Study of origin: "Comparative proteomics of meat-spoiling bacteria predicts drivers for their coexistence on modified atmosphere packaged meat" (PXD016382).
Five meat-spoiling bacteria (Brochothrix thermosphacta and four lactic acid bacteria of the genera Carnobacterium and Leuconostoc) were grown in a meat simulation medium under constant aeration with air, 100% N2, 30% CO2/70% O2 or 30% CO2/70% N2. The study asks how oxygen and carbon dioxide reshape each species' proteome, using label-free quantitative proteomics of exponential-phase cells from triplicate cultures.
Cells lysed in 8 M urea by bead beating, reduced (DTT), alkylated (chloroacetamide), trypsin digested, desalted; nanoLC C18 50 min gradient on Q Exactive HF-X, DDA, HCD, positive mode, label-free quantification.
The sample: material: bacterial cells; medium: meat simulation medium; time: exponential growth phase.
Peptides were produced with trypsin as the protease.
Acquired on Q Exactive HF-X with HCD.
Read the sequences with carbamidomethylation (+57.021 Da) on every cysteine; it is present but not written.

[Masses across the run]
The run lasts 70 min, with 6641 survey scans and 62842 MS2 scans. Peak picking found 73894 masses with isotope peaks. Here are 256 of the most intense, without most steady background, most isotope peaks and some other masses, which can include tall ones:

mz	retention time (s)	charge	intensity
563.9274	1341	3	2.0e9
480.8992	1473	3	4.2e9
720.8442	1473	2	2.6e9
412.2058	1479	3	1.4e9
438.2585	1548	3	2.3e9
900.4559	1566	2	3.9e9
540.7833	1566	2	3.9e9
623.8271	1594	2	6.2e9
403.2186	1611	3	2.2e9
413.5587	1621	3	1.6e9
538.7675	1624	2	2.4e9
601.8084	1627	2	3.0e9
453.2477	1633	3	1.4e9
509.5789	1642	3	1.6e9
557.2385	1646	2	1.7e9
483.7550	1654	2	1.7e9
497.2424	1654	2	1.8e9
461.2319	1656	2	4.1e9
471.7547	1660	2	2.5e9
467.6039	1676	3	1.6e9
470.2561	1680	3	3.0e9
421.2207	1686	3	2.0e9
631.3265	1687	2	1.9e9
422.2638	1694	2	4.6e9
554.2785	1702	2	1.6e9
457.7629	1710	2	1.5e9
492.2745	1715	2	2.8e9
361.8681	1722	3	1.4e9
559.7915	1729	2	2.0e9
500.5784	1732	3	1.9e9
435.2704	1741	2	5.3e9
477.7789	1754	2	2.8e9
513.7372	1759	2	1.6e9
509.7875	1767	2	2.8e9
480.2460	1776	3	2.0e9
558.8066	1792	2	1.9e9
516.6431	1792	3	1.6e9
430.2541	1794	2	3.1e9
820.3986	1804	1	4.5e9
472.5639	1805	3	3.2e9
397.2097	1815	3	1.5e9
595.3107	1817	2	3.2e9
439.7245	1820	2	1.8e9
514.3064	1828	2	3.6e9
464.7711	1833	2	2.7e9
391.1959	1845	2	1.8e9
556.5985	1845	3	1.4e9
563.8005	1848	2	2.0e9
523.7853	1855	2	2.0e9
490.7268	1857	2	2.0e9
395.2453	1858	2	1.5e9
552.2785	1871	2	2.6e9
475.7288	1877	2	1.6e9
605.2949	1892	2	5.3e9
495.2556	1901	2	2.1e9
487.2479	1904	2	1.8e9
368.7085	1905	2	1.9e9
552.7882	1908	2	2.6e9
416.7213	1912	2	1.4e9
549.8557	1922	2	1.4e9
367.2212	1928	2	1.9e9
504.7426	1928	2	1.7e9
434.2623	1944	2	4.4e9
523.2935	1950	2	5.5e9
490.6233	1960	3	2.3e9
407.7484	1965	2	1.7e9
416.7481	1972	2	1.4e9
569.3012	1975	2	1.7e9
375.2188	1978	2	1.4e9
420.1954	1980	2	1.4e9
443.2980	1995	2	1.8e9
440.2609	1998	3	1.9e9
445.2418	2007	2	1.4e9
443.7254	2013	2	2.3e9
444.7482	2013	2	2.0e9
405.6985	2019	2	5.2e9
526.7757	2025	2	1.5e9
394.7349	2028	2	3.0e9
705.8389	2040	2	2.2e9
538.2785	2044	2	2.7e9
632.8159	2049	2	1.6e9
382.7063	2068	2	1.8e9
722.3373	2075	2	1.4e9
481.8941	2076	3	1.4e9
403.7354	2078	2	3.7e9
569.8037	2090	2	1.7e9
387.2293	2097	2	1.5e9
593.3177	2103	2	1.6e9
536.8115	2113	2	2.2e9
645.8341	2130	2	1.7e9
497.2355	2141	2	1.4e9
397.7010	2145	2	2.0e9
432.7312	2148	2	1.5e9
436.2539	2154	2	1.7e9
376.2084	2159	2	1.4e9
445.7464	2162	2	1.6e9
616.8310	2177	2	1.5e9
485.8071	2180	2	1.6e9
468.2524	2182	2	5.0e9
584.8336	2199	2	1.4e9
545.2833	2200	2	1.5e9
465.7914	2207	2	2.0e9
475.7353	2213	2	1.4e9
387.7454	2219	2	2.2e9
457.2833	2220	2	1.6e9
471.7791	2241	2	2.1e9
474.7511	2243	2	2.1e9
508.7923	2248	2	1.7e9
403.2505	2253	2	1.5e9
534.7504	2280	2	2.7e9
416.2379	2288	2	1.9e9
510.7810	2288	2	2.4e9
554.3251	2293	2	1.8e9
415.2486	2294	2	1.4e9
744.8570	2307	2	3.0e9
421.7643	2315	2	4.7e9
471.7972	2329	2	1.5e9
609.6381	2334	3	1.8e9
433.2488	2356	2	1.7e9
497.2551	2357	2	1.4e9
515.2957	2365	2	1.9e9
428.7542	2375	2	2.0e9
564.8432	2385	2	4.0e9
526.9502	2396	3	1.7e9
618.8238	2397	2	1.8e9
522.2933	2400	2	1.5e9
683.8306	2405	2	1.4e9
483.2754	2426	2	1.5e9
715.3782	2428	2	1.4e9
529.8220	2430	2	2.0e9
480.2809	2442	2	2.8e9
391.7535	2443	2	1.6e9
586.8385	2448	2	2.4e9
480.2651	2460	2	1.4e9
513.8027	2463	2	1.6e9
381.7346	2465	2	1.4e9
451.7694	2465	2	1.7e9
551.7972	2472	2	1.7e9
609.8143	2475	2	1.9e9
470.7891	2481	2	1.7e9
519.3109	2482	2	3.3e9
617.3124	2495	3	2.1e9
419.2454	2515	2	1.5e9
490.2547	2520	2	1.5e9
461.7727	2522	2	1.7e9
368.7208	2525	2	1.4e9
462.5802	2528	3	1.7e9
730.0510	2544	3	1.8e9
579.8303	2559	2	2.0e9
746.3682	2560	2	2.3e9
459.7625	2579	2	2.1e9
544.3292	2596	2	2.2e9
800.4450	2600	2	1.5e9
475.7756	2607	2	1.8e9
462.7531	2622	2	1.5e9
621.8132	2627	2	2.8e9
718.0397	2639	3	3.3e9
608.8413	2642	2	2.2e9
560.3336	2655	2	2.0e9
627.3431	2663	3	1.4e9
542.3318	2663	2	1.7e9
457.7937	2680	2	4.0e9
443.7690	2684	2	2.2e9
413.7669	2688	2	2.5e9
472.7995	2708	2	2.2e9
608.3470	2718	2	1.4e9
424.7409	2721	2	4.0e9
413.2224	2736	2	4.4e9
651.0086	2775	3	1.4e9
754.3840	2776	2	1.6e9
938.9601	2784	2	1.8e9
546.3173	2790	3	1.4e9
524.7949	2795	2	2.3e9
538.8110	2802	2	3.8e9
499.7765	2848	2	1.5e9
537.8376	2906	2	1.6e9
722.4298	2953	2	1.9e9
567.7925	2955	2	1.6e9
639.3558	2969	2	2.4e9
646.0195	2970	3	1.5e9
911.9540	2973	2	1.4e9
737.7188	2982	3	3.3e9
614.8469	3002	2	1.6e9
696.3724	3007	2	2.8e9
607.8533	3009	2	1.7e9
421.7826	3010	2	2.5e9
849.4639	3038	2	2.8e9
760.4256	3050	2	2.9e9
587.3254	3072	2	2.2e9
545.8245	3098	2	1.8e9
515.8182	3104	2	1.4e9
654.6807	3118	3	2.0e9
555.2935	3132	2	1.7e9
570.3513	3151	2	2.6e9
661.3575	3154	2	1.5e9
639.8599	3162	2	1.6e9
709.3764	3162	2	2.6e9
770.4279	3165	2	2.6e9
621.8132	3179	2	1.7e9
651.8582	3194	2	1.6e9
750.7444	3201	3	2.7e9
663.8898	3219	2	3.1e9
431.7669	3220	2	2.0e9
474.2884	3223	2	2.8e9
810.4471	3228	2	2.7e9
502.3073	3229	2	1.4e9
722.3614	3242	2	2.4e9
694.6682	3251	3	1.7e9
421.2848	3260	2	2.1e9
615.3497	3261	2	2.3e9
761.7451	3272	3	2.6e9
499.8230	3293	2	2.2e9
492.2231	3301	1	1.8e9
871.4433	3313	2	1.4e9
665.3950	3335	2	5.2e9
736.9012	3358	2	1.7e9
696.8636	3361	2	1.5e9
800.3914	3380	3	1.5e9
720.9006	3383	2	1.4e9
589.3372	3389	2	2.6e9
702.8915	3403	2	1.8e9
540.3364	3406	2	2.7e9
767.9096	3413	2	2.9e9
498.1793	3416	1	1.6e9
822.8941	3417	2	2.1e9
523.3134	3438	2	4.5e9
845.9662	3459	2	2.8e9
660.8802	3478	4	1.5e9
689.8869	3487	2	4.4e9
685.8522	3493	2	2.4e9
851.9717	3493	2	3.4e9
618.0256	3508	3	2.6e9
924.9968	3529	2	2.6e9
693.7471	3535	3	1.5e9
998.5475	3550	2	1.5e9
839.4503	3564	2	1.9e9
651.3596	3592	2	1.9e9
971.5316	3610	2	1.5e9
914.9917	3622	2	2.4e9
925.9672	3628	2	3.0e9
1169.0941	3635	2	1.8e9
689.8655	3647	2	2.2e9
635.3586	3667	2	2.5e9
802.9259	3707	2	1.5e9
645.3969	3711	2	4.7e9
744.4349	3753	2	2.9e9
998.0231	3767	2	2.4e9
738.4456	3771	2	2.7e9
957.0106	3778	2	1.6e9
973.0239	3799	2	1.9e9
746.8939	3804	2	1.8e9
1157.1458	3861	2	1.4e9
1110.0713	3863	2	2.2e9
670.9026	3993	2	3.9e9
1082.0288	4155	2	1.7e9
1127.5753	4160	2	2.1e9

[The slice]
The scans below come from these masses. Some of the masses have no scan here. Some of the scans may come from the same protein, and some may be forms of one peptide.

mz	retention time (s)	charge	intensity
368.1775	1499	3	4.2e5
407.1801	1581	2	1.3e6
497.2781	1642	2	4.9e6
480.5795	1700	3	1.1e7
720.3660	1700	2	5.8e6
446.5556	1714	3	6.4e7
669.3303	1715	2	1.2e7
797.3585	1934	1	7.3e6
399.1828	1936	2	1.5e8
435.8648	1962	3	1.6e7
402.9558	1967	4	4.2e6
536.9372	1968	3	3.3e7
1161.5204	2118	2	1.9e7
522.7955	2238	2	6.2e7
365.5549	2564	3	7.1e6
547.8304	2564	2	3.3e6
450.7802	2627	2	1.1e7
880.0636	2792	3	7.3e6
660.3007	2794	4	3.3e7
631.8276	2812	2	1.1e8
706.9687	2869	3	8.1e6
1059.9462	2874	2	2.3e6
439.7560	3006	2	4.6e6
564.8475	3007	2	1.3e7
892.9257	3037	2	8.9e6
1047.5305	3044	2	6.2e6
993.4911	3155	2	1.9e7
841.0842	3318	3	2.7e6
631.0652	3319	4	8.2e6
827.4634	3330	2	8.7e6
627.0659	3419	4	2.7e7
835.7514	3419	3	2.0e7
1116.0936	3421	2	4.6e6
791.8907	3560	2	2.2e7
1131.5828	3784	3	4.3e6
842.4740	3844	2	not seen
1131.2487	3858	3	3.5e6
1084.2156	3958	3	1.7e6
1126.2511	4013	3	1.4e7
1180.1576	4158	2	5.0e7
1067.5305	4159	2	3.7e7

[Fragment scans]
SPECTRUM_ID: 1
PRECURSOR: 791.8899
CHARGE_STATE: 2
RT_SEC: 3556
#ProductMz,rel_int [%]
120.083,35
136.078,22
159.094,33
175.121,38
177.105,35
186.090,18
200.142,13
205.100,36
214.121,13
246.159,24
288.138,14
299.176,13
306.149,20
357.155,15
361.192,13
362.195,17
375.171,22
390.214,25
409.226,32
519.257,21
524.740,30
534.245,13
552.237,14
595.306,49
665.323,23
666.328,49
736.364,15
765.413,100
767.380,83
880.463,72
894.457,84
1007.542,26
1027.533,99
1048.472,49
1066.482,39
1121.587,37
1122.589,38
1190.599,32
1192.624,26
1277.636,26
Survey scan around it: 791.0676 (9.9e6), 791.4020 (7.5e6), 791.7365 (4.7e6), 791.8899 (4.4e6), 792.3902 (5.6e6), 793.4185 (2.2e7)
Annotation: y1 = 175.121, y2 = 246.159, y4 = 390.214, y5 = 519.257, y6 = 666.328, y7 = 767.380, y8 = 880.463, y9 = 1027.533, y10 = 1190.599, y11 = 1277.636, b2 = 205.100, b3 = 306.149, b3-18 = 288.138, b4-18 = 375.171, a2 = 177.105, imm(F) = 120.083, imm(Y) = 136.078
Call: GFTSYFLTFESGAR (prob. 0.99)
Protein: VOC family protein (RAK27_03260, A0AAW9JY88)

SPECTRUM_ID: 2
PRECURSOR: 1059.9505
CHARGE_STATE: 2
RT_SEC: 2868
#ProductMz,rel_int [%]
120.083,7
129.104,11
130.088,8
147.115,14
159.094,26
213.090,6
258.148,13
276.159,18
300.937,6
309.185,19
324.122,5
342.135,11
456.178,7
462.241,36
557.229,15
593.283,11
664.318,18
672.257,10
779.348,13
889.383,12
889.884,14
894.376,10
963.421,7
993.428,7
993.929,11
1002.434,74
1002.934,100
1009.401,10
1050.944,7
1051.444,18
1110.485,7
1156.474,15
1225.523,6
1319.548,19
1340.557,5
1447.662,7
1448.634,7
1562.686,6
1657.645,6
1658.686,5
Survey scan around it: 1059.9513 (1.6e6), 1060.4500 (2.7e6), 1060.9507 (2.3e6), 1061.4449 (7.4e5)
Annotation: y1 = 147.115, y2 = 276.159, y3 = 462.241, y4 = 593.283, y5 = 664.318, y6 = 779.348, y7 = 894.376, y8 = 1009.401, y9 = 1156.474, y10 = 1319.548, y12 = 1562.686, y14(2+) = 889.383, y16(2+) = 1002.434, b2 = 213.090, b3 = 342.135, b4 = 456.178, b5 = 557.229, b6 = 672.257, b8 = 963.421, b9 = 1110.485, b10 = 1225.523, b11 = 1340.557, b14 = 1657.645, y1-18 = 129.104, y1-17 = 130.088, y2-18 = 258.148, y16-18(2+) = 993.428, y16-17(2+) = 993.929, b3-18 = 324.122, p-18(2+) = 1050.944, p-17(2+) = 1051.444, imm(F) = 120.083, imm(W) = 159.094, y14(2+) 13C = 889.884, y16(2+) 13C = 1002.934
Call: DPENTDKYFDDDAMWEK (prob. 0.99)
Protein: Threonine--tRNA ligase (thrS, A0AAW9KAG6)

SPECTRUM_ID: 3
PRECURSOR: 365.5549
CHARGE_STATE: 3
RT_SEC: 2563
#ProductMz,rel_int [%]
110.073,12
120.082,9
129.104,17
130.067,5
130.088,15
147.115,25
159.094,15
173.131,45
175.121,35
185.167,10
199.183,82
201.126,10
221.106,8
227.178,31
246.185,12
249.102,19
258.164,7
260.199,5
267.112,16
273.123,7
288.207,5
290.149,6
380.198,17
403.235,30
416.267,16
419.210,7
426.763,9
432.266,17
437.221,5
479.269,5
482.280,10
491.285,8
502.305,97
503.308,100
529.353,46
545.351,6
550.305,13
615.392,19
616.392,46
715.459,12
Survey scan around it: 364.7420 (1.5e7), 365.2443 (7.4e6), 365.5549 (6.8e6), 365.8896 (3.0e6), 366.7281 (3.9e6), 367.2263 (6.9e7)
Annotation: y1 = 147.115, y2 = 246.185, y3 = 432.266, y4 = 545.351, y5 = 616.392, y6 = 715.459, y7(2+) = 426.763, y8(2+) = 491.285, b3 = 380.198, b4 = 479.269, b5 = 550.305, y1-18 = 129.104, y1-17 = 130.088, y8-18(2+) = 482.280, int EHVA = 437.221, imm(H) = 110.073, imm(W) = 159.094
Call: IEHVAIWVK (prob. 0.99)
Protein: VOC family protein (RAK27_03260, A0AAW9JY88)

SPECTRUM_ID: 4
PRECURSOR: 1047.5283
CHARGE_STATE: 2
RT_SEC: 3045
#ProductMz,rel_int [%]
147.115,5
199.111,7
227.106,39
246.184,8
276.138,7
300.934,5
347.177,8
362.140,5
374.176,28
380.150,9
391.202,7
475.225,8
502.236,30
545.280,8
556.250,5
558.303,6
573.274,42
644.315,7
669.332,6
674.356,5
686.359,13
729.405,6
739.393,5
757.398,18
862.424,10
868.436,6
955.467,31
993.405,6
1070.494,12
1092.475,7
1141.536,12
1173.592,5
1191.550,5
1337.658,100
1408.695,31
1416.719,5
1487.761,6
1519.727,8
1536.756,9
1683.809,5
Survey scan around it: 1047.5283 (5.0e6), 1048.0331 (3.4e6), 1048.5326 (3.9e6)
Annotation: y1 = 147.115, y2 = 246.184, y6 = 739.393, y7 = 868.436, y9 = 1070.494, y10 = 1141.536, y12 = 1337.658, y12(2+) = 669.332, y13 = 1408.695, y14 = 1536.756, y17(2+) = 955.467, b5 = 558.303, b6 = 686.359, b7 = 757.398, y14-17 = 1519.727, a7 = 729.405, int PE-28 = 199.111, int PE = 227.106, int FQ = 276.138, int FQA = 347.177, int PEF = 374.176, int PEFQ = 502.236, int PEFQA = 573.274
Call: LAPEFQAPVASDECYAVVK (prob. 0.99)
Protein: Alpha/beta hydrolase (RAK27_10105, A0AAW9JUR9)

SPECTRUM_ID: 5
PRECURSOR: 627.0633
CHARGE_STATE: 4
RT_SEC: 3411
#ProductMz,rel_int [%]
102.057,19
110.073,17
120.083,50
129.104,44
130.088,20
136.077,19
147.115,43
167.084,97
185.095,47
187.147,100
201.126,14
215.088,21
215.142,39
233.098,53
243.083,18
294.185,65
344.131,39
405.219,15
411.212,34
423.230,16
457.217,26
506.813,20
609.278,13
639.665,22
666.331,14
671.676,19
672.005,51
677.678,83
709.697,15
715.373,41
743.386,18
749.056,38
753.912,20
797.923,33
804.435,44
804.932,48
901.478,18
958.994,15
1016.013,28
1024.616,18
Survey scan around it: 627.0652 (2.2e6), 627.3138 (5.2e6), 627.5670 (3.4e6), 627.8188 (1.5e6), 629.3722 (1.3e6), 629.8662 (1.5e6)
Annotation: y1 = 147.115, y2 = 294.185, y3 = 423.230, y12(2+) = 753.912, y13(2+) = 804.435, y15(2+) = 901.478, y16(2+) = 958.994, y16(3+) = 639.665, y17(2+) = 1016.013, y17(3+) = 677.678, y18(3+) = 715.373, y19(3+) = 749.056, y1-18 = 129.104, y1-17 = 130.088, y3-18 = 405.219, b2-18 = 243.083, b3-18 = 344.131, b4-18 = 457.217, a1 = 102.057, a2 = 233.098, int TL-28 = 187.147, int TL = 215.142, imm(H) = 110.073, imm(F) = 120.083, y13(2+) 13C = 804.932
Call: EMTLNDGHTFVRPDQILDEFK (prob. 0.99)
Protein: Threonine--tRNA ligase (thrS, A0AAW9KAG6)

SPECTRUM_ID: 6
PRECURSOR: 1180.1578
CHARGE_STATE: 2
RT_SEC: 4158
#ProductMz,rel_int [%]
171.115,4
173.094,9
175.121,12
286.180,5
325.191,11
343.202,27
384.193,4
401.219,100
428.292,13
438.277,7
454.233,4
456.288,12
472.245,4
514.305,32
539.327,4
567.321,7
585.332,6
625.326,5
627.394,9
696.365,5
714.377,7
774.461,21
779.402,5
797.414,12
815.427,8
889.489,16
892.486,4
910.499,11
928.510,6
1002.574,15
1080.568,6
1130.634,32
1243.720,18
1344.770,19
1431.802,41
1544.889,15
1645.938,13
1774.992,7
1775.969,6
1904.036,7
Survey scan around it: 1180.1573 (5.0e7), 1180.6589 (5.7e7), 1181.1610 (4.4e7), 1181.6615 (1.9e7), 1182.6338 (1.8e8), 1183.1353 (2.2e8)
Annotation: y1 = 175.121, y3 = 401.219, y4 = 514.305, y5 = 627.394, y6 = 774.461, y7 = 889.489, y8 = 1002.574, y9 = 1130.634, y10 = 1243.720, y11 = 1344.770, y12 = 1431.802, y13 = 1544.889, y14 = 1645.938, y15 = 1774.992, y16 = 1904.036, b2 = 173.094, b3 = 286.180, b4 = 343.202, b5 = 456.288, b6 = 585.332, b7 = 714.377, b8 = 815.427, b9 = 928.510, y3-17 = 384.193, b4-18 = 325.191, b5-18 = 438.277, b6-18 = 567.321, b7-18 = 696.365, b8-18 = 797.414, b9-18 = 910.499, a5 = 428.292, int LG = 171.115
Call: TALGIEETLSTIQLDFLLPER (prob. 0.99)
Protein: Threonine--tRNA ligase (thrS, A0AAW9KAG6)

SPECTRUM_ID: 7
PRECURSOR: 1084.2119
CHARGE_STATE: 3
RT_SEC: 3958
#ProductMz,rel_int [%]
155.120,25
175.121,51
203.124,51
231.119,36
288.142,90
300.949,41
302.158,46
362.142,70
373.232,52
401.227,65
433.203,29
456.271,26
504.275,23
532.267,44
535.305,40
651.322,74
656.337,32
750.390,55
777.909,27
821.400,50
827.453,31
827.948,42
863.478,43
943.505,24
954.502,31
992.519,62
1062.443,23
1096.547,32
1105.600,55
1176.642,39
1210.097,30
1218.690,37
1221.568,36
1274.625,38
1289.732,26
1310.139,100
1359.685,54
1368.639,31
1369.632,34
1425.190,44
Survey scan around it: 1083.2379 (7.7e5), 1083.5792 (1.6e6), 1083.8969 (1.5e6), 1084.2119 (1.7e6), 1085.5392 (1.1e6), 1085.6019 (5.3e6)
Annotation: y1 = 175.121, y8 = 943.505, y19(2+) = 1096.547, y21(2+) = 1210.097, y22(2+) = 1274.625, y23(2+) = 1310.139, y24(2+) = 1359.685, y25(2+) = 1425.190, b2 = 231.119, b3 = 288.142, b4 = 401.227, b5 = 532.267, y12-18(2+) = 656.337, a2 = 203.124, a4 = 373.232, a5 = 504.275, int MGL = 302.158
Call: VMGLMVAENLIQSIEYENGTNPEKDEAVR picked at isotope +1 (prob. 0.90)
Protein: Metal-sensitive transcriptional regulator (RAK27_05860, A0AAW9K4J5)

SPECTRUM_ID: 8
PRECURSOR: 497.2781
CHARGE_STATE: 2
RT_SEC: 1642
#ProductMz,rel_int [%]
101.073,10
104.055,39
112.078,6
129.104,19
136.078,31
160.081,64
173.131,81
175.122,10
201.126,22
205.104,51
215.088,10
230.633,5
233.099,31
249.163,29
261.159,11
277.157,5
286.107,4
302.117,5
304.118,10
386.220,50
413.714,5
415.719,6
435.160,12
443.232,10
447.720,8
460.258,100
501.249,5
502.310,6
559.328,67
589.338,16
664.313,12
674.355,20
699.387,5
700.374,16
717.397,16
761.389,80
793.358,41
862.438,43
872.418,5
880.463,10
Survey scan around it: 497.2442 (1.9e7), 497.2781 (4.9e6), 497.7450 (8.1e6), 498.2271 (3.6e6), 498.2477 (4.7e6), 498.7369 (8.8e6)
Annotation: y2 = 261.159, y5 = 502.310, y6 = 589.338, y7 = 717.397, y8 = 880.463, b2 = 277.157, y1-18 = 129.104, y7-18 = 699.387, y7-17 = 700.374, a2 = 249.163, imm(Q) = 101.073, imm(Y) = 136.078
Call: IYQSGAINK (prob. 0.99)
Protein: Alpha/beta hydrolase (RAK27_10105, A0AAW9JUR9)
Likely also present: MTSDVPSTR (2+), giving y1 = 175.122, b2 = 233.099, b4 = 435.160, y4 = 460.258, y5 = 559.328, y6 = 674.355, y7 = 761.389, y8 = 862.438

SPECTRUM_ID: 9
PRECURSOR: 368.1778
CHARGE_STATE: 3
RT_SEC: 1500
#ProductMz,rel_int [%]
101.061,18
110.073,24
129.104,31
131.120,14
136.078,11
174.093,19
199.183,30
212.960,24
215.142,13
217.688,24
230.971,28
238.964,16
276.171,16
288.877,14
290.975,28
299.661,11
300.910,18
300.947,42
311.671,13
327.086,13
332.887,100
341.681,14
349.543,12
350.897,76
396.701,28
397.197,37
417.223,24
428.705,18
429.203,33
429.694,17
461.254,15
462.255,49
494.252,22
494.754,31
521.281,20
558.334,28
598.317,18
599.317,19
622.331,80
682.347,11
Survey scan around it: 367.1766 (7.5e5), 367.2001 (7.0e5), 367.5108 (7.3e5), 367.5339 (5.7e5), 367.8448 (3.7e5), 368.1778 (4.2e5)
Annotation: none made
Call: no reliable match

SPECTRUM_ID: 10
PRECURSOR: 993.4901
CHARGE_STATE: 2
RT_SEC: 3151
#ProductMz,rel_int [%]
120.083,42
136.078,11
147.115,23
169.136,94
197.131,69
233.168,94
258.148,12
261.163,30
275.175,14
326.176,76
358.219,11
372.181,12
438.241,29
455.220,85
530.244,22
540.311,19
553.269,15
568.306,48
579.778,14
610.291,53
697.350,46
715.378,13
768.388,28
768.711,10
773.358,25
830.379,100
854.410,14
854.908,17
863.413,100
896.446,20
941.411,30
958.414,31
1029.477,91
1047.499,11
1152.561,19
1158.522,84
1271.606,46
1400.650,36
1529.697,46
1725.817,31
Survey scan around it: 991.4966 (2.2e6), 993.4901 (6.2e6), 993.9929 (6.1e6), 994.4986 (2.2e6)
Annotation: y1 = 147.115, y2 = 275.175, y3 = 438.241, y4 = 553.269, y5 = 610.291, y6 = 773.358, y7 = 830.379, y9 = 1029.477, y10 = 1158.522, y11 = 1271.606, y12 = 1400.650, y13 = 1529.697, y15 = 1725.817, y15(2+) = 863.413, b2 = 261.163, b3 = 358.219, b6 = 715.378, y2-17 = 258.148, y8-17 = 941.411, y15-18(2+) = 854.410, y15-17(2+) = 854.908, a2 = 233.168, int PV-28 = 169.136, int PV = 197.131, int PVE = 326.176, int EEL = 372.181, int PVEE = 455.220, int PVEEL = 568.306, int PVEELE = 697.350, imm(F) = 120.083, imm(Y) = 136.078
Call: FIPVEELEAQGYGDYQK (prob. 0.99)
Protein: Peptide methionine sulfoxide reductase MsrB (msrB, A0AAW9JXP9)

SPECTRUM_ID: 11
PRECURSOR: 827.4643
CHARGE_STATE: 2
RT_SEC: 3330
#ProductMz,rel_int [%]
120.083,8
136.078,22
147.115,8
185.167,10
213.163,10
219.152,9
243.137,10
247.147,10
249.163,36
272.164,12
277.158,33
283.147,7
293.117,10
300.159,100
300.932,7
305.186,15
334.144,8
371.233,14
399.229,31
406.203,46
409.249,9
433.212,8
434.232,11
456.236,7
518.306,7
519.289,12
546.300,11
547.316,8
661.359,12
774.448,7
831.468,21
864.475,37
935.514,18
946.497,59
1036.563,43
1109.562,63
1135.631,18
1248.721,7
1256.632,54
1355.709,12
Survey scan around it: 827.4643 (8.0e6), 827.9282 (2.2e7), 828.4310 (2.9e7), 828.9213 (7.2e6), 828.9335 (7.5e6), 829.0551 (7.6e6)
Annotation: y1 = 147.115, y3 = 409.249, y7 = 864.475, y8 = 935.514, y9 = 1036.563, y10 = 1135.631, y11 = 1248.721, b2 = 277.158, b3 = 406.203, b4 = 519.289, a2 = 249.163, int VTA = 272.164, int PQMV = 456.236, imm(Y) = 136.078
Call: LYELVTAPQMVYVK (prob. 0.99)
Protein: MapZ extracellular domain-containing protein (RAK27_18605, A0AAW9KBY0)
Likely also present: ADIVFYNGLNLETGK (2+), giving b3 = 300.159, y3 = 305.186, b4 = 399.229, y4 = 434.232, b5 = 546.300, y5 = 547.316, y6 = 661.359, y7 = 774.448, y8 = 831.468

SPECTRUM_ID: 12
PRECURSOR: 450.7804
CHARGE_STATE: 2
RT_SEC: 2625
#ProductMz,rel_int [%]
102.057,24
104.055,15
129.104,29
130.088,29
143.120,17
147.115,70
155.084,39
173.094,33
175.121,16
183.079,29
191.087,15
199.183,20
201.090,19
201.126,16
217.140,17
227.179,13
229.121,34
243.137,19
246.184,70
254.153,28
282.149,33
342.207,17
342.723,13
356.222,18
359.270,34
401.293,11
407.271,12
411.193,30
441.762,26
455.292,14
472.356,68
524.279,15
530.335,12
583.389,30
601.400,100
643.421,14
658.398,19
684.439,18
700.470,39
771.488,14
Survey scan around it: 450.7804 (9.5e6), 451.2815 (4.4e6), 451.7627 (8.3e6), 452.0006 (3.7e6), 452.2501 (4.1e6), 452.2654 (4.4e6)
Annotation: y1 = 147.115, y2 = 246.184, y3 = 359.270, y4 = 472.356, y5 = 601.400, y6 = 700.470, b2 = 201.090, y1-18 = 129.104, y1-17 = 130.088, y5-18 = 583.389, b2-18 = 183.079, b3-18 = 282.149, b4-18 = 411.193, b5-18 = 524.279, a1 = 102.057, a2 = 173.094, int LI-28 = 199.183, int VE-28 = 201.126, int LI = 227.179, int VE = 229.121, int EL = 243.137, int VEL = 342.207, int ELI = 356.222, int VELI = 455.292
Call: EAVELIVK (prob. 0.99)
Protein: Metal-sensitive transcriptional regulator (RAK27_05860, A0AAW9K4J5)

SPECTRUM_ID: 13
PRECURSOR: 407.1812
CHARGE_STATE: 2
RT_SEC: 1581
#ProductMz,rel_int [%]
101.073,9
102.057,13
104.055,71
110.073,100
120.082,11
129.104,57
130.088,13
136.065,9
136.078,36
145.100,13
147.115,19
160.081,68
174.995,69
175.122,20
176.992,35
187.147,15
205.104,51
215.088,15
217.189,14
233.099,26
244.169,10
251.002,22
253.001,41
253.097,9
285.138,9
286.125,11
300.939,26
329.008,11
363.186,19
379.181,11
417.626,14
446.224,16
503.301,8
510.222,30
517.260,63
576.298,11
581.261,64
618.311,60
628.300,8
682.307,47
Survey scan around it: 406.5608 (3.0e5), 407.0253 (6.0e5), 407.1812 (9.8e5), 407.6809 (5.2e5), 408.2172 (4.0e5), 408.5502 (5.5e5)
Annotation: y1 = 175.122, y3 = 363.186, y4 = 510.222, y5 = 581.261, y6 = 682.307, b2 = 233.099, y4-64 = 446.224, y5-64 = 517.260, y6-64 = 618.311, b2-18 = 215.088, b3-18 = 286.125, a2 = 205.104, imm(M) = 104.055
Call: MTAM(ox)GMR (prob. 0.60); or MTAMGM(ox)R (prob. 0.35)
The fragments leave the site open.
Protein: Threonine--tRNA ligase (thrS, A0AAW9KAG6)

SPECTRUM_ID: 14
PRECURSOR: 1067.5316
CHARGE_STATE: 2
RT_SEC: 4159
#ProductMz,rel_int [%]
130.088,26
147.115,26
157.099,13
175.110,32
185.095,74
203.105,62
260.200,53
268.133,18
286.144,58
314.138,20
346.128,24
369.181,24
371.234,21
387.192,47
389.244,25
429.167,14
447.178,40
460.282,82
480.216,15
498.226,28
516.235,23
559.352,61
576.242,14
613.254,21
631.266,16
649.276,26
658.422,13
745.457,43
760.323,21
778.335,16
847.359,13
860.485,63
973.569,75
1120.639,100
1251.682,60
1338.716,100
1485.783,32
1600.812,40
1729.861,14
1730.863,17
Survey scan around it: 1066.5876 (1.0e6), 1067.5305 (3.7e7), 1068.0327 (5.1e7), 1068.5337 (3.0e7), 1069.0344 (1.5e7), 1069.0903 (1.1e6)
Annotation: y1 = 147.115, y2 = 260.200, y3 = 389.244, y4 = 460.282, y5 = 559.352, y6 = 658.422, y7 = 745.457, y8 = 860.485, y9 = 973.569, y10 = 1120.639, y11 = 1251.682, y12 = 1338.716, y13 = 1485.783, y14 = 1600.812, y15 = 1729.861, b2 = 203.105, b6 = 649.276, y1-17 = 130.088, y3-18 = 371.234, b2-18 = 185.095, b3-18 = 286.144, b4-18 = 387.192, b5-18 = 516.235, b6-18 = 631.266, b7-18 = 778.335, a2 = 175.110, int TED = 346.128, int TTED = 447.178, y15 13C = 1730.863
Call: TTTTEDFSMFLDSVVAEIK (prob. 0.99)
Protein: Threonine--tRNA ligase (thrS, A0AAW9KAG6)

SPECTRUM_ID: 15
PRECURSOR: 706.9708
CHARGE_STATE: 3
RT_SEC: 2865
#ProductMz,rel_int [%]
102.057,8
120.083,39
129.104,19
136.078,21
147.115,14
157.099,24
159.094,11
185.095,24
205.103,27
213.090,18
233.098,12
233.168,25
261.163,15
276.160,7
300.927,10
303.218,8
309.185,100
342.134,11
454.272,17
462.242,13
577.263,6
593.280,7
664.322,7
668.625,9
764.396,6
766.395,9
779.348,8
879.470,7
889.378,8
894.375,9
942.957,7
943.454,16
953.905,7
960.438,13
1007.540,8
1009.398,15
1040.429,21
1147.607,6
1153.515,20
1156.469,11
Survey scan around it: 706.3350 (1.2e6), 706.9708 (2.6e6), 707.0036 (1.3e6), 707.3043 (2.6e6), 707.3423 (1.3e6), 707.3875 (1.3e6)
The same neutral mass as scan 2, at another charge and at about the same time. Shared peaks include scan 2's y3, y4, y5, y6, y7, y8, y9 and y14(2+).
Annotation: y1 = 147.115, y2 = 276.160, y3 = 462.242, y4 = 593.280, y5 = 664.322, y6 = 779.348, y7 = 894.375, y8 = 1009.398, y9 = 1156.469, y14(2+) = 889.378, y15(2+) = 953.905, y16(3+) = 668.625, b2 = 213.090, b3 = 342.134, y1-18 = 129.104, a2 = 185.095, imm(E) = 102.057, imm(F) = 120.083, imm(Y) = 136.078, imm(W) = 159.094
Call: DPENTDKYFDDDAMWEK (prob. 0.99)
Protein: Threonine--tRNA ligase (thrS, A0AAW9KAG6)

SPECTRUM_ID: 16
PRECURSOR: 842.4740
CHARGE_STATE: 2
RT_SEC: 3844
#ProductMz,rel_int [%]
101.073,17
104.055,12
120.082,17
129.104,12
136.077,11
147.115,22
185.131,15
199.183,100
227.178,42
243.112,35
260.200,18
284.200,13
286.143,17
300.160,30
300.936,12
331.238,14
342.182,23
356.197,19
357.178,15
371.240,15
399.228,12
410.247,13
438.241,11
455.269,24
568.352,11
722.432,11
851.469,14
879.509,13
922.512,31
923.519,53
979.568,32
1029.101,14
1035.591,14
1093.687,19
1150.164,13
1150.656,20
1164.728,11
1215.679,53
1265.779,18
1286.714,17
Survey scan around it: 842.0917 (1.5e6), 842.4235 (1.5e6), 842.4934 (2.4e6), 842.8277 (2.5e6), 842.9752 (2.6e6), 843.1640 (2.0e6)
Annotation: none made
Call: unassigned

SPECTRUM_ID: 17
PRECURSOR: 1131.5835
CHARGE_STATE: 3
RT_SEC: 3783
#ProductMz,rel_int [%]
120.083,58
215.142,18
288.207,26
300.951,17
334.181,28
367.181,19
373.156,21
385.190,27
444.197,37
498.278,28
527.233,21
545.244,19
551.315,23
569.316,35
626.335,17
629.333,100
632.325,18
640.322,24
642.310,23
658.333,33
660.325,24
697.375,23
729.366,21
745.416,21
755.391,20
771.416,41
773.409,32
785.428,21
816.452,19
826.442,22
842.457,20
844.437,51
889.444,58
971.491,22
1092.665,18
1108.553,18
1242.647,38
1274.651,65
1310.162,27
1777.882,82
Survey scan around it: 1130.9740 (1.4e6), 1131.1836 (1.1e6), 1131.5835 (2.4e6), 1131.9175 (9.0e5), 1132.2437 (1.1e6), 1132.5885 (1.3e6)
Annotation: y4 = 551.315, y6 = 785.428, y8 = 971.491, y9 = 1108.553, y15 = 1777.882, y15(2+) = 889.444, y22(2+) = 1274.651, y23(2+) = 1310.162, b6 = 660.325, b7 = 773.409, b8 = 844.437, y22-64(2+) = 1242.647, b6-18 = 642.310, b7-18 = 755.391, b8-18 = 826.442, a6 = 632.325, a7 = 745.416, a8 = 816.452, int TI = 215.142, int PTW-18 = 367.181, int PM(ox)Q = 373.156, int PTW = 385.190, int APM(ox)Q = 444.197, int PTWL = 498.278, int PM(ox)QAT = 545.244, int PTWLA = 569.316, int PM(ox)QATI = 658.333, imm(F) = 120.083
Call: GAFPTWLAPM(ox)QATIIPVNMDLHADYAYQLK picked at isotope +1 (prob. 0.90)
Protein: Threonine--tRNA ligase (thrS, A0AAW9KAG6)

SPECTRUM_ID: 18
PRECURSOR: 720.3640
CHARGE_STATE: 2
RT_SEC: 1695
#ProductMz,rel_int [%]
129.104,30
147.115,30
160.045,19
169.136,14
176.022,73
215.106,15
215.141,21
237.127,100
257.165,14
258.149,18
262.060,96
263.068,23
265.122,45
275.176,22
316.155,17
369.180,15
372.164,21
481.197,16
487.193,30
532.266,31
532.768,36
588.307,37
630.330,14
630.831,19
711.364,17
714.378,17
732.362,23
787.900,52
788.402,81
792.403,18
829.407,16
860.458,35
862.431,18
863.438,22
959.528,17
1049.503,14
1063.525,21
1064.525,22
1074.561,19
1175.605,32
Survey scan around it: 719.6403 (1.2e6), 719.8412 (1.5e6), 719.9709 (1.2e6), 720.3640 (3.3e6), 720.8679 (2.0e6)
Annotation: y1 = 147.115, y2 = 275.176, y6 = 732.362, y7 = 860.458, y8 = 959.528, y9 = 1074.561, y10 = 1175.605, y10(2+) = 588.307, b2 = 265.122, b4 = 481.197, y1-18 = 129.104, y2-18 = 257.165, y2-17 = 258.149, a2 = 237.127, p-18(2+) = 711.364, int TDV = 316.155
Call: TYTDVKDNVEQK (prob. 0.99)
Protein: MapZ extracellular domain-containing protein (RAK27_18605, A0AAW9KBY0)

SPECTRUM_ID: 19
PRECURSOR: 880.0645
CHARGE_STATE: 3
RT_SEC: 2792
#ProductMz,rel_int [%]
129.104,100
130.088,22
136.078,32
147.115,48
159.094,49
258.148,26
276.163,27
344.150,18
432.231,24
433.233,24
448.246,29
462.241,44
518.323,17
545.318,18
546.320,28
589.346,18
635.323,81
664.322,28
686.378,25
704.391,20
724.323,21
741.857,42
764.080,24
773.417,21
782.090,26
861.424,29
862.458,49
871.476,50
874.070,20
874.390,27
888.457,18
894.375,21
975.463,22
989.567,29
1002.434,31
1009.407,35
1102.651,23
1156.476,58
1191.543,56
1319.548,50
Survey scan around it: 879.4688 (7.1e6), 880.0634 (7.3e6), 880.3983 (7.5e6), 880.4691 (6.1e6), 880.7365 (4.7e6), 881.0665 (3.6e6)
Against scan 15, the neutral mass is about 519.28 Da heavier. Recurring here: scan 15's y1, y3, y5, y7, y8 and y9. Shifted by that mass: that scan's b3 to 861.424 (b7 here).
Annotation: y1 = 147.115, y3 = 462.241, y5 = 664.322, y7 = 894.375, y8 = 1009.407, y9 = 1156.476, y10 = 1319.548, y11(2+) = 724.323, y16(2+) = 1002.434, b5 = 635.323, b7 = 861.424, b8 = 975.463, b10 = 1191.543, b12(2+) = 741.857, y1-18 = 129.104, y1-17 = 130.088, y2-18 = 258.148, p-17(3+) = 874.390, imm(Y) = 136.078, imm(W) = 159.094
Call: LSYRDPENTDKYFDDDAMWEK (prob. 0.99)
Protein: Threonine--tRNA ligase (thrS, A0AAW9KAG6)

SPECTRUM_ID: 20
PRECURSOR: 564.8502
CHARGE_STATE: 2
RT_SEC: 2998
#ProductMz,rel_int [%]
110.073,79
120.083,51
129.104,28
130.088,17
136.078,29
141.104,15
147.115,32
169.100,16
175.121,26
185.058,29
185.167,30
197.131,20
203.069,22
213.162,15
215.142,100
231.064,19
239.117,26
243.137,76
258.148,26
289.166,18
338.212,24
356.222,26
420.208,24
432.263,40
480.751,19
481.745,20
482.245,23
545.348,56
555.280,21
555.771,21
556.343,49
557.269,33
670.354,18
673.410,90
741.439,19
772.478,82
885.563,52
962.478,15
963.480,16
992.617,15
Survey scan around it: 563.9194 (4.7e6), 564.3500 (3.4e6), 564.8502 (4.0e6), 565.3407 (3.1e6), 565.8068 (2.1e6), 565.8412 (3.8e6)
Annotation: y1 = 175.121, y4 = 432.263, y5 = 545.348, y6 = 673.410, y7 = 772.478, y8 = 885.563, b2 = 243.137, b3 = 356.222, b3-18 = 338.212, a2 = 215.142, int IV-28 = 185.167, int IV = 213.162, int SAV = 258.148
Call: EIIVQLSAVR picked at isotope +1 (prob. 0.99)
Protein: Metal-sensitive transcriptional regulator (RAK27_05860, A0AAW9K4J5)

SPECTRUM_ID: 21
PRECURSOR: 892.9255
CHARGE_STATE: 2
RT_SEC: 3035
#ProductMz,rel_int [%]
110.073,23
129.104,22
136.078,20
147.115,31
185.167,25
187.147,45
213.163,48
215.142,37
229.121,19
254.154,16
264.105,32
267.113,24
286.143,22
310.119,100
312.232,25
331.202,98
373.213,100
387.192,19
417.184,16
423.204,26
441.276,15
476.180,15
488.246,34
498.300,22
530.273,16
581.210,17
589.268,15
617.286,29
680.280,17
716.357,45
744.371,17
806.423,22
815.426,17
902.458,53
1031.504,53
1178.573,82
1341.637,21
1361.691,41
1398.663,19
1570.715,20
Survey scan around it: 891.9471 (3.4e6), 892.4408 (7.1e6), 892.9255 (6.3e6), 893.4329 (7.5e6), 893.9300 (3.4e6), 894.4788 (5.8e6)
Annotation: y1 = 147.115, y3 = 373.213, y4 = 488.246, y5 = 617.286, y6 = 716.357, y7 = 815.426, y8 = 902.458, y9 = 1031.504, y10 = 1178.573, y11 = 1341.637, y12 = 1398.663, y14 = 1570.715, b2 = 215.142, b4 = 387.192, y1-18 = 129.104, b3-18 = 254.154, b6-18 = 589.268, a2 = 187.147, int VE = 229.121, imm(Y) = 136.078
Call: LTGDGYFESVVEDPEK (prob. 0.99)
Protein: VOC family protein (RAK27_03260, A0AAW9JY88)

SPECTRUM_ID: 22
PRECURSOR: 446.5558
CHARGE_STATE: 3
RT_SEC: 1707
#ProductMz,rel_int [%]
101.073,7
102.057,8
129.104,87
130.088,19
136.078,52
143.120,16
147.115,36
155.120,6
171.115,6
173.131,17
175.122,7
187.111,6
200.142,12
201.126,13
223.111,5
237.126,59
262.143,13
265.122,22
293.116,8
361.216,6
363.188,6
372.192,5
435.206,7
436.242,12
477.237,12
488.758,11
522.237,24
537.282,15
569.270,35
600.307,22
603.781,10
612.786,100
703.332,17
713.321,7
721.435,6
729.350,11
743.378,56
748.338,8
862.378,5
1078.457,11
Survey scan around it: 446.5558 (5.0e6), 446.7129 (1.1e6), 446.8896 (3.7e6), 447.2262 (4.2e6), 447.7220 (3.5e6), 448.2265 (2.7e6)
Annotation: y1 = 147.115, y2 = 262.143, y3 = 363.188, y4 = 477.237, y6 = 703.332, y9(2+) = 569.270, y10(2+) = 612.786, b2 = 201.126, y1-18 = 129.104, y1-17 = 130.088, y10-18(2+) = 603.781, a2 = 173.131, int YRD = 435.206, int SYRD = 522.237, imm(E) = 102.057, imm(Y) = 136.078
Call: LSYRDPENTDK (prob. 0.99)
Protein: Threonine--tRNA ligase (thrS, A0AAW9KAG6)

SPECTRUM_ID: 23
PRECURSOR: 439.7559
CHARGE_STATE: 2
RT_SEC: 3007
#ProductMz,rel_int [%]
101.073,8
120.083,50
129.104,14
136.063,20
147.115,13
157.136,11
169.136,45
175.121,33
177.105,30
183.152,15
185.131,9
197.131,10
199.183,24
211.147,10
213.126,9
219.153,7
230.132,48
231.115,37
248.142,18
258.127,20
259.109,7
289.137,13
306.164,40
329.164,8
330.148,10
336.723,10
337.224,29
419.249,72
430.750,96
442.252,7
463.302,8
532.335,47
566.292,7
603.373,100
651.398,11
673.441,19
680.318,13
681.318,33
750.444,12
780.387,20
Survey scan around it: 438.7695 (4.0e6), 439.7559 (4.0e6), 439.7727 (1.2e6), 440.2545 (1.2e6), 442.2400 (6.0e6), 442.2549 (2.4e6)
Annotation: y1 = 175.121, y2 = 306.164, y3 = 419.249, y4 = 532.335, y5 = 603.373, y6 = 750.444, y2-17 = 289.137, b2-18 = 258.127, b2-17 = 259.109, b3-18 = 329.164, b3-17 = 330.148, b4-18 = 442.252, a1 = 101.073, a2 = 248.142, p-18(2+) = 430.750, int AL-28 = 157.136, int AL = 185.131, imm(F) = 120.083
Call: QFALIMR (prob. 0.99)
Protein: Alpha/beta hydrolase (RAK27_10105, A0AAW9JUR9)

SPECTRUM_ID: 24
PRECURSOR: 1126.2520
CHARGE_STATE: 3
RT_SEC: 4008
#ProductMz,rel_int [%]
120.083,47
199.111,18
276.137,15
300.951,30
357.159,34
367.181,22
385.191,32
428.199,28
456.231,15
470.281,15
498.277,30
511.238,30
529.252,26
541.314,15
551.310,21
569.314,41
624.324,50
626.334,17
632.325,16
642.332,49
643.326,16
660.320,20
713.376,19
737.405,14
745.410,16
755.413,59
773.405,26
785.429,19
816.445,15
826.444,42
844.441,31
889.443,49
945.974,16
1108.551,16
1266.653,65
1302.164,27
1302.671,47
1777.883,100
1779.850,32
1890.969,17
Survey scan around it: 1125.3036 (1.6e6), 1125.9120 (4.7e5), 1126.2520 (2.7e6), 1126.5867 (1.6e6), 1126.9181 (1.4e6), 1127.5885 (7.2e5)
Annotation: y6 = 785.429, y9 = 1108.551, y15 = 1777.883, y15(2+) = 889.443, y16 = 1890.969, y16(2+) = 945.974, y22(2+) = 1266.653, y23(2+) = 1302.164, b3 = 276.137, b6 = 660.320, b7 = 773.405, b8 = 844.441, b5-18 = 456.231, b8-18 = 826.444, a6 = 632.325, a7 = 745.410, a8 = 816.445, int PT = 199.111, int PTW-18 = 367.181, int PTW = 385.191, int APMQ = 428.199, int PTWL = 498.277, int PMQAT = 529.252, int PTWLA = 569.314, int PMQATI = 642.332, imm(F) = 120.083, y23(2+) 13C = 1302.671
Call: GAFPTWLAPMQATIIPVNMDLHADYAYQLK picked at isotope +1 (prob. 0.90)
Protein: Threonine--tRNA ligase (thrS, A0AAW9KAG6)

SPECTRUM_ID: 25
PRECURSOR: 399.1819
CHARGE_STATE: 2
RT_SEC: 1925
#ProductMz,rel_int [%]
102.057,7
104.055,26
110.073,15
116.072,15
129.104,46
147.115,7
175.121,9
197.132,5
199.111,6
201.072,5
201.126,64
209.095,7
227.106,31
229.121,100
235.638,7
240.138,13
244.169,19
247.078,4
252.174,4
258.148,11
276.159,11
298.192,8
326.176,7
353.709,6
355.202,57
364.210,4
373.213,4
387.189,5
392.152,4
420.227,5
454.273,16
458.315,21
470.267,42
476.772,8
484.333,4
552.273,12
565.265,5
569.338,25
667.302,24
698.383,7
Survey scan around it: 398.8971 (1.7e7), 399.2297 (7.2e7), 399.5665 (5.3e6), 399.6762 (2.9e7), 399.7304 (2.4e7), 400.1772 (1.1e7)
Annotation: y1 = 175.121, y5 = 565.265, imm(M) = 104.055
Call: MTAMGMR (prob. 0.90)
Protein: Threonine--tRNA ligase (thrS, A0AAW9KAG6)

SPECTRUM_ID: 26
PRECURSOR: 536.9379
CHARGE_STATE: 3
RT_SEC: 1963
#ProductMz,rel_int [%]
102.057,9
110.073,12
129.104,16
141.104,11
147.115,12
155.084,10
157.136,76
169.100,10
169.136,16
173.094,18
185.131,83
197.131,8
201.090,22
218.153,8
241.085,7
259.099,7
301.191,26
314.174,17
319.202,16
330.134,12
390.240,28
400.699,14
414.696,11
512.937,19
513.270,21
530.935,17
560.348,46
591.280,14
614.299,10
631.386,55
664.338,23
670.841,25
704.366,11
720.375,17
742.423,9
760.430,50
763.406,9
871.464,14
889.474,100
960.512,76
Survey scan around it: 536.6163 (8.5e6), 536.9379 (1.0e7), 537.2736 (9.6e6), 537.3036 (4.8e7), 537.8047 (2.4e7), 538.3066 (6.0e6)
Annotation: y1 = 147.115, y3 = 301.191, y6 = 664.338, y7 = 763.406, b2 = 201.090, y1-18 = 129.104, b8-18(2+) = 414.696, a1 = 102.057, a2 = 173.094, p-18(3+) = 530.935, imm(H) = 110.073
Call: EANSHLGHVFTDGPK (prob. 0.90)
Protein: Peptide methionine sulfoxide reductase MsrB (msrB, A0AAW9JXP9)

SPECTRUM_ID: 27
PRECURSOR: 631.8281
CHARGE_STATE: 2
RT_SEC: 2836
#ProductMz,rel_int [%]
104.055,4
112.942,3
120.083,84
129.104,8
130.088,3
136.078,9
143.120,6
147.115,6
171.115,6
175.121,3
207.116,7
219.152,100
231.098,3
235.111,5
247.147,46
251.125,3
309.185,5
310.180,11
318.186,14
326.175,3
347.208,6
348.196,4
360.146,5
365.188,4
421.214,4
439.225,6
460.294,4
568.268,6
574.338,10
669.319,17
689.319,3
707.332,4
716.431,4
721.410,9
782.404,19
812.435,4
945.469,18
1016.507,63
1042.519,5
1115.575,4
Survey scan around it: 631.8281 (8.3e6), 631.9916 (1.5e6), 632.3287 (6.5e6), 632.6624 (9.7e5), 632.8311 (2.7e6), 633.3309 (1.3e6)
Annotation: y1 = 147.115, y2 = 310.180, y3 = 439.225, y4 = 568.268, y5 = 669.319, y6 = 782.404, y7 = 945.469, y8 = 1016.507, y9 = 1115.575, b2 = 247.147, b3 = 318.186, y1-18 = 129.104, y1-17 = 130.088, y3-18 = 421.214, a2 = 219.152, int VA-28 = 143.120, int VA = 171.115, int AY-28 = 207.116, int TE = 231.098, int AY = 235.111, int AYL = 348.196, int TEE = 360.146, imm(F) = 120.083, imm(Y) = 136.078
Call: FVAYLTEEYK (prob. 0.99)
Protein: Threonine--tRNA ligase (thrS, A0AAW9KAG6)

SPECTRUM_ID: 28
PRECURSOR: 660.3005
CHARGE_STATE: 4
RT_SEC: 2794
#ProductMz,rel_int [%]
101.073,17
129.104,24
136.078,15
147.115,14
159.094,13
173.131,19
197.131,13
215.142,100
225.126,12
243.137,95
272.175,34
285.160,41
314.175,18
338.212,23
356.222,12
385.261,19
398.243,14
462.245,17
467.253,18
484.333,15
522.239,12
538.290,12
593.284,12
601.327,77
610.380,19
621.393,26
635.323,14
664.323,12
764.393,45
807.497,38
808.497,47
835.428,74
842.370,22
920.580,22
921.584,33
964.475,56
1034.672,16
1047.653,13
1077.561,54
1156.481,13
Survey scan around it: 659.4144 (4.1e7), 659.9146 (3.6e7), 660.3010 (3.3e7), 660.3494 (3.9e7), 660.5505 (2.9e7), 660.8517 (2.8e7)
The same neutral mass as scan 19, in a different charge state and at about the same time. Shared peaks include scan 19's b5, y1, y3, y5 and y9.
Annotation: y1 = 147.115, y3 = 462.245, y4 = 593.284, y5 = 664.323, y9 = 1156.481, y20(3+) = 842.370, b5 = 635.323, y1-18 = 129.104, a2 = 173.131, imm(Y) = 136.078, imm(W) = 159.094
Call: LSYRDPENTDKYFDDDAMWEK (prob. 0.90)
Protein: Threonine--tRNA ligase (thrS, A0AAW9KAG6)
Likely also present: EILEAYPEIDK (2+), giving b2 = 243.137, b3 = 356.222, y5 = 601.327, y6 = 764.393, y7 = 835.428, y8 = 964.475, y9 = 1077.561

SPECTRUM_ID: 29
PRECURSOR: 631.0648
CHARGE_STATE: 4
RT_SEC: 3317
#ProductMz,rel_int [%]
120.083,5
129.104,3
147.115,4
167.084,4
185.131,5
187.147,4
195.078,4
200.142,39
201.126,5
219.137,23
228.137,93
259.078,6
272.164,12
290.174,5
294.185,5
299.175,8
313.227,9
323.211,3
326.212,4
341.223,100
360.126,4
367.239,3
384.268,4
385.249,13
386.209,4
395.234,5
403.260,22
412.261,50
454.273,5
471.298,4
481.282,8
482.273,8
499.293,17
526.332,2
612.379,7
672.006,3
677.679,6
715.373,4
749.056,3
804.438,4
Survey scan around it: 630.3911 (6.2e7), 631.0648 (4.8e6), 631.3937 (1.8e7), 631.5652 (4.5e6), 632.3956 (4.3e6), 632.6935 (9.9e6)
Compared with scan 5, the neutral mass is about 16.01 Da heavier. The peaks in common include that scan's y1, y2, y13(2+), y17(3+), y18(3+) and y19(3+).
Annotation: y1 = 147.115, y2 = 294.185, y13(2+) = 804.438, y17(3+) = 677.679, y18(3+) = 715.373, y19(3+) = 749.056, y1-18 = 129.104, b2-18 = 259.078, b3-18 = 360.126, imm(F) = 120.083
Call: EM(ox)TLNDGHTFVRPDQILDEFK (prob. 0.90)
Protein: Threonine--tRNA ligase (thrS, A0AAW9KAG6)

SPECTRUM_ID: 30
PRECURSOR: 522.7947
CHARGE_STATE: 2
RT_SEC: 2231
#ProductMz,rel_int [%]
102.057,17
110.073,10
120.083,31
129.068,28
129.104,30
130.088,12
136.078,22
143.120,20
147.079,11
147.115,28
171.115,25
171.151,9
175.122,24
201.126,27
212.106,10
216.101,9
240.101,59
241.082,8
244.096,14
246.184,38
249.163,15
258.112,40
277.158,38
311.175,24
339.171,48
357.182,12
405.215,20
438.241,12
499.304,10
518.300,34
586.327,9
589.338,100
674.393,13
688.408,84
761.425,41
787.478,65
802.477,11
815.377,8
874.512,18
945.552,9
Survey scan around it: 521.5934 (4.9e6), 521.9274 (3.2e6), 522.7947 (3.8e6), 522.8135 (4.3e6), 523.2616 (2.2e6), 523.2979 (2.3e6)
Annotation: y1 = 175.122, y3 = 405.215, y4 = 518.300, y5 = 589.338, y6 = 688.408, y7 = 787.478, b2 = 258.112, b3 = 357.182, b2-18 = 240.101, b2-17 = 241.082, b3-18 = 339.171, b4-18 = 438.241, a1 = 102.057
Call: EQVVALTER (prob. 0.99)
Protein: VOC family protein (RAK27_03260, A0AAW9JY88)
Likely also present: VAISAQLNTK (2+), giving y1 = 147.115, b2 = 171.115, y6 = 674.393, y7 = 761.425, y8 = 874.512, y9 = 945.552

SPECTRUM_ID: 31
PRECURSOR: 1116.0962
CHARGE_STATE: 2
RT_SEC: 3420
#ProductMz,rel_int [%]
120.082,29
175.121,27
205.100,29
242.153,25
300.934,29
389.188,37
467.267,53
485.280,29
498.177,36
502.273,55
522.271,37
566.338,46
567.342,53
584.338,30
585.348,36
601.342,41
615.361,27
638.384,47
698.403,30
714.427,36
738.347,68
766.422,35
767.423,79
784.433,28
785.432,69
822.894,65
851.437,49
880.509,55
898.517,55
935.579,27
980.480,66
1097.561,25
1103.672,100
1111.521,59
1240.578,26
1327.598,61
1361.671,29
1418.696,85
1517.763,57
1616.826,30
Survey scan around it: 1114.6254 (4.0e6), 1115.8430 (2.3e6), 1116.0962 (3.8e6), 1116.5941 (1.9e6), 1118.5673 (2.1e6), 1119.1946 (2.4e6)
Annotation: y1 = 175.121, y12 = 1361.671, y13 = 1418.696, y14 = 1517.763, y15 = 1616.826, b4 = 502.273, b5 = 615.361, b6 = 714.427
Call: IPYQLVVGDNEVEEASVTIR (prob. 0.90)
Protein: Threonine--tRNA ligase (thrS, A0AAW9KAG6)

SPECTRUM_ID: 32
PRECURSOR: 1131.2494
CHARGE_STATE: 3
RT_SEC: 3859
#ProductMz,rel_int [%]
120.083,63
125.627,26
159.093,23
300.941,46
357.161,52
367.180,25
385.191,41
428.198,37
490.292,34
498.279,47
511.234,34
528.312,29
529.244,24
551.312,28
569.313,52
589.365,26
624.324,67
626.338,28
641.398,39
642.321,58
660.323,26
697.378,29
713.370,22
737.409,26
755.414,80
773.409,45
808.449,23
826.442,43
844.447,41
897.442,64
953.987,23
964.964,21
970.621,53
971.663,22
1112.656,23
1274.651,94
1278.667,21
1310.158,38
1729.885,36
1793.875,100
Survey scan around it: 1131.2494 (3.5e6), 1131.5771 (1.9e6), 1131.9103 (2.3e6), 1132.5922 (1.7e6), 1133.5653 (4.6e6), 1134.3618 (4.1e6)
Annotation: y15 = 1793.875, y15(2+) = 897.442, y16(2+) = 953.987, y22(2+) = 1274.651, y23(2+) = 1310.158, b6 = 660.323, b7 = 773.409, b8 = 844.447, y15-64 = 1729.885, b8-18 = 826.442, int PMQ = 357.161, int PTW-18 = 367.180, int PTW = 385.191, int PTWL = 498.279, int PTWLA = 569.313, imm(F) = 120.083, imm(W) = 159.093
Call: GAFPTWLAPMQATIIPVNM(ox)DLHADYAYQLK (prob. 0.60)
Protein: Threonine--tRNA ligase (thrS, A0AAW9KAG6), if the peptide is right

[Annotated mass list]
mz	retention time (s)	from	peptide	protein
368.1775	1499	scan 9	unknown	-
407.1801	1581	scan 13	MTAM(ox)GMR (site uncertain)	thrS
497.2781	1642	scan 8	IYQSGAINK	Alpha/beta hydrolase (A0AAW9JUR9)
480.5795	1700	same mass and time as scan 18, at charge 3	TYTDVKDNVEQK	MapZ extracellular domain-containing protein (A0AAW9KBY0)
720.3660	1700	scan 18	TYTDVKDNVEQK	MapZ extracellular domain-containing protein (A0AAW9KBY0)
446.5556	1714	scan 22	LSYRDPENTDK	thrS
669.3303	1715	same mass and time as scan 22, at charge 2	LSYRDPENTDK	thrS
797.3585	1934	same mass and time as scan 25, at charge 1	MTAMGMR	thrS
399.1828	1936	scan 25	MTAMGMR	thrS
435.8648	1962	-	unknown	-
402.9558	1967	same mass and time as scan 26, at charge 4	EANSHLGHVFTDGPK	msrB
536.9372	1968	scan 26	EANSHLGHVFTDGPK	msrB
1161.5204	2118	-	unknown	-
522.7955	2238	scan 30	EQVVALTER	VOC family protein (A0AAW9JY88)
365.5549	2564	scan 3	IEHVAIWVK	VOC family protein (A0AAW9JY88)
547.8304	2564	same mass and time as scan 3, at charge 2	IEHVAIWVK	VOC family protein (A0AAW9JY88)
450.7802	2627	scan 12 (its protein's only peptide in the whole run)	EAVELIVK	Metal-sensitive transcriptional regulator (A0AAW9K4J5) (rests on one peptide)
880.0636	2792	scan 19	LSYRDPENTDKYFDDDAMWEK	thrS
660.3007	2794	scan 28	LSYRDPENTDKYFDDDAMWEK	thrS
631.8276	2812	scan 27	FVAYLTEEYK	thrS
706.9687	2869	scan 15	DPENTDKYFDDDAMWEK	thrS
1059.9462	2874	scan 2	DPENTDKYFDDDAMWEK	thrS
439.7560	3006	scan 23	QFALIMR	Alpha/beta hydrolase (A0AAW9JUR9)
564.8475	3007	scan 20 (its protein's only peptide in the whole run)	EIIVQLSAVR picked at isotope +1	Metal-sensitive transcriptional regulator (A0AAW9K4J5) (rests on one peptide)
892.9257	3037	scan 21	LTGDGYFESVVEDPEK	VOC family protein (A0AAW9JY88)
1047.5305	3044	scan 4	LAPEFQAPVASDECYAVVK	Alpha/beta hydrolase (A0AAW9JUR9)
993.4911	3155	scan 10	FIPVEELEAQGYGDYQK	msrB
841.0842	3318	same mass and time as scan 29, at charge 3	EM(ox)TLNDGHTFVRPDQILDEFK	thrS
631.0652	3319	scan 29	EM(ox)TLNDGHTFVRPDQILDEFK	thrS
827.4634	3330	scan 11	LYELVTAPQMVYVK	MapZ extracellular domain-containing protein (A0AAW9KBY0)
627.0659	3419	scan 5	EMTLNDGHTFVRPDQILDEFK	thrS
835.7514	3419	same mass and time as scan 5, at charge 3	EMTLNDGHTFVRPDQILDEFK	thrS
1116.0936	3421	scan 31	IPYQLVVGDNEVEEASVTIR	thrS
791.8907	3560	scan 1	GFTSYFLTFESGAR	VOC family protein (A0AAW9JY88)
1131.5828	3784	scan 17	GAFPTWLAPM(ox)QATIIPVNMDLHADYAYQLK picked at isotope +1	thrS
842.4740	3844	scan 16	unknown	-
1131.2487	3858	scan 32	GAFPTWLAPMQATIIPVNM(ox)DLHADYAYQLK (uncertain)	thrS, if the peptide is right
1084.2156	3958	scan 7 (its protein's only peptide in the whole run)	VMGLMVAENLIQSIEYENGTNPEKDEAVR picked at isotope +1	Metal-sensitive transcriptional regulator (A0AAW9K4J5) (rests on one peptide)
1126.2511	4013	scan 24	GAFPTWLAPMQATIIPVNMDLHADYAYQLK picked at isotope +1	thrS
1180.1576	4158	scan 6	TALGIEETLSTIQLDFLLPER	thrS
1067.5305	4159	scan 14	TTTTEDFSMFLDSVVAEIK	thrS

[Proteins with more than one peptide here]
- Scans 1, 3, 21 and 30: 4 peptides of VOC family protein (RAK27_03260, A0AAW9JY88). These scans cover residues 3-11, 38-51, 82-90 and 104-119 of its 126 residues.
- Scans 2, 5, 6, 13, 14, 15, 17, 19, 22, 24, 25, 27, 28, 29 and 31: 10 peptides of Threonine--tRNA ligase (thrS, A0AAW9KAG6). These scans cover residues 380-400, 422-442, 478-498, 528-567, 570-576, 598-617 and 623-641 of its 645 residues. Scan 32 may belong here too.
- Scans 4, 8 and 23: 3 peptides of Alpha/beta hydrolase (RAK27_10105, A0AAW9JUR9). These scans cover residues 75-81, 113-121 and 164-182 of its 373 residues.
- Scans 7, 12 and 20: 3 peptides of Metal-sensitive transcriptional regulator (RAK27_05860, A0AAW9K4J5). These scans cover residues 33-42 and 48-84 of its 86 residues.
- Scans 10 and 26: 2 peptides of Peptide methionine sulfoxide reductase MsrB (msrB, A0AAW9JXP9). These scans cover residues 96-110 and 126-142 of its 147 residues.
- Scans 11 and 18: 2 peptides of MapZ extracellular domain-containing protein (RAK27_18605, A0AAW9KBY0). These scans cover residues 62-73 and 98-111 of its 358 residues.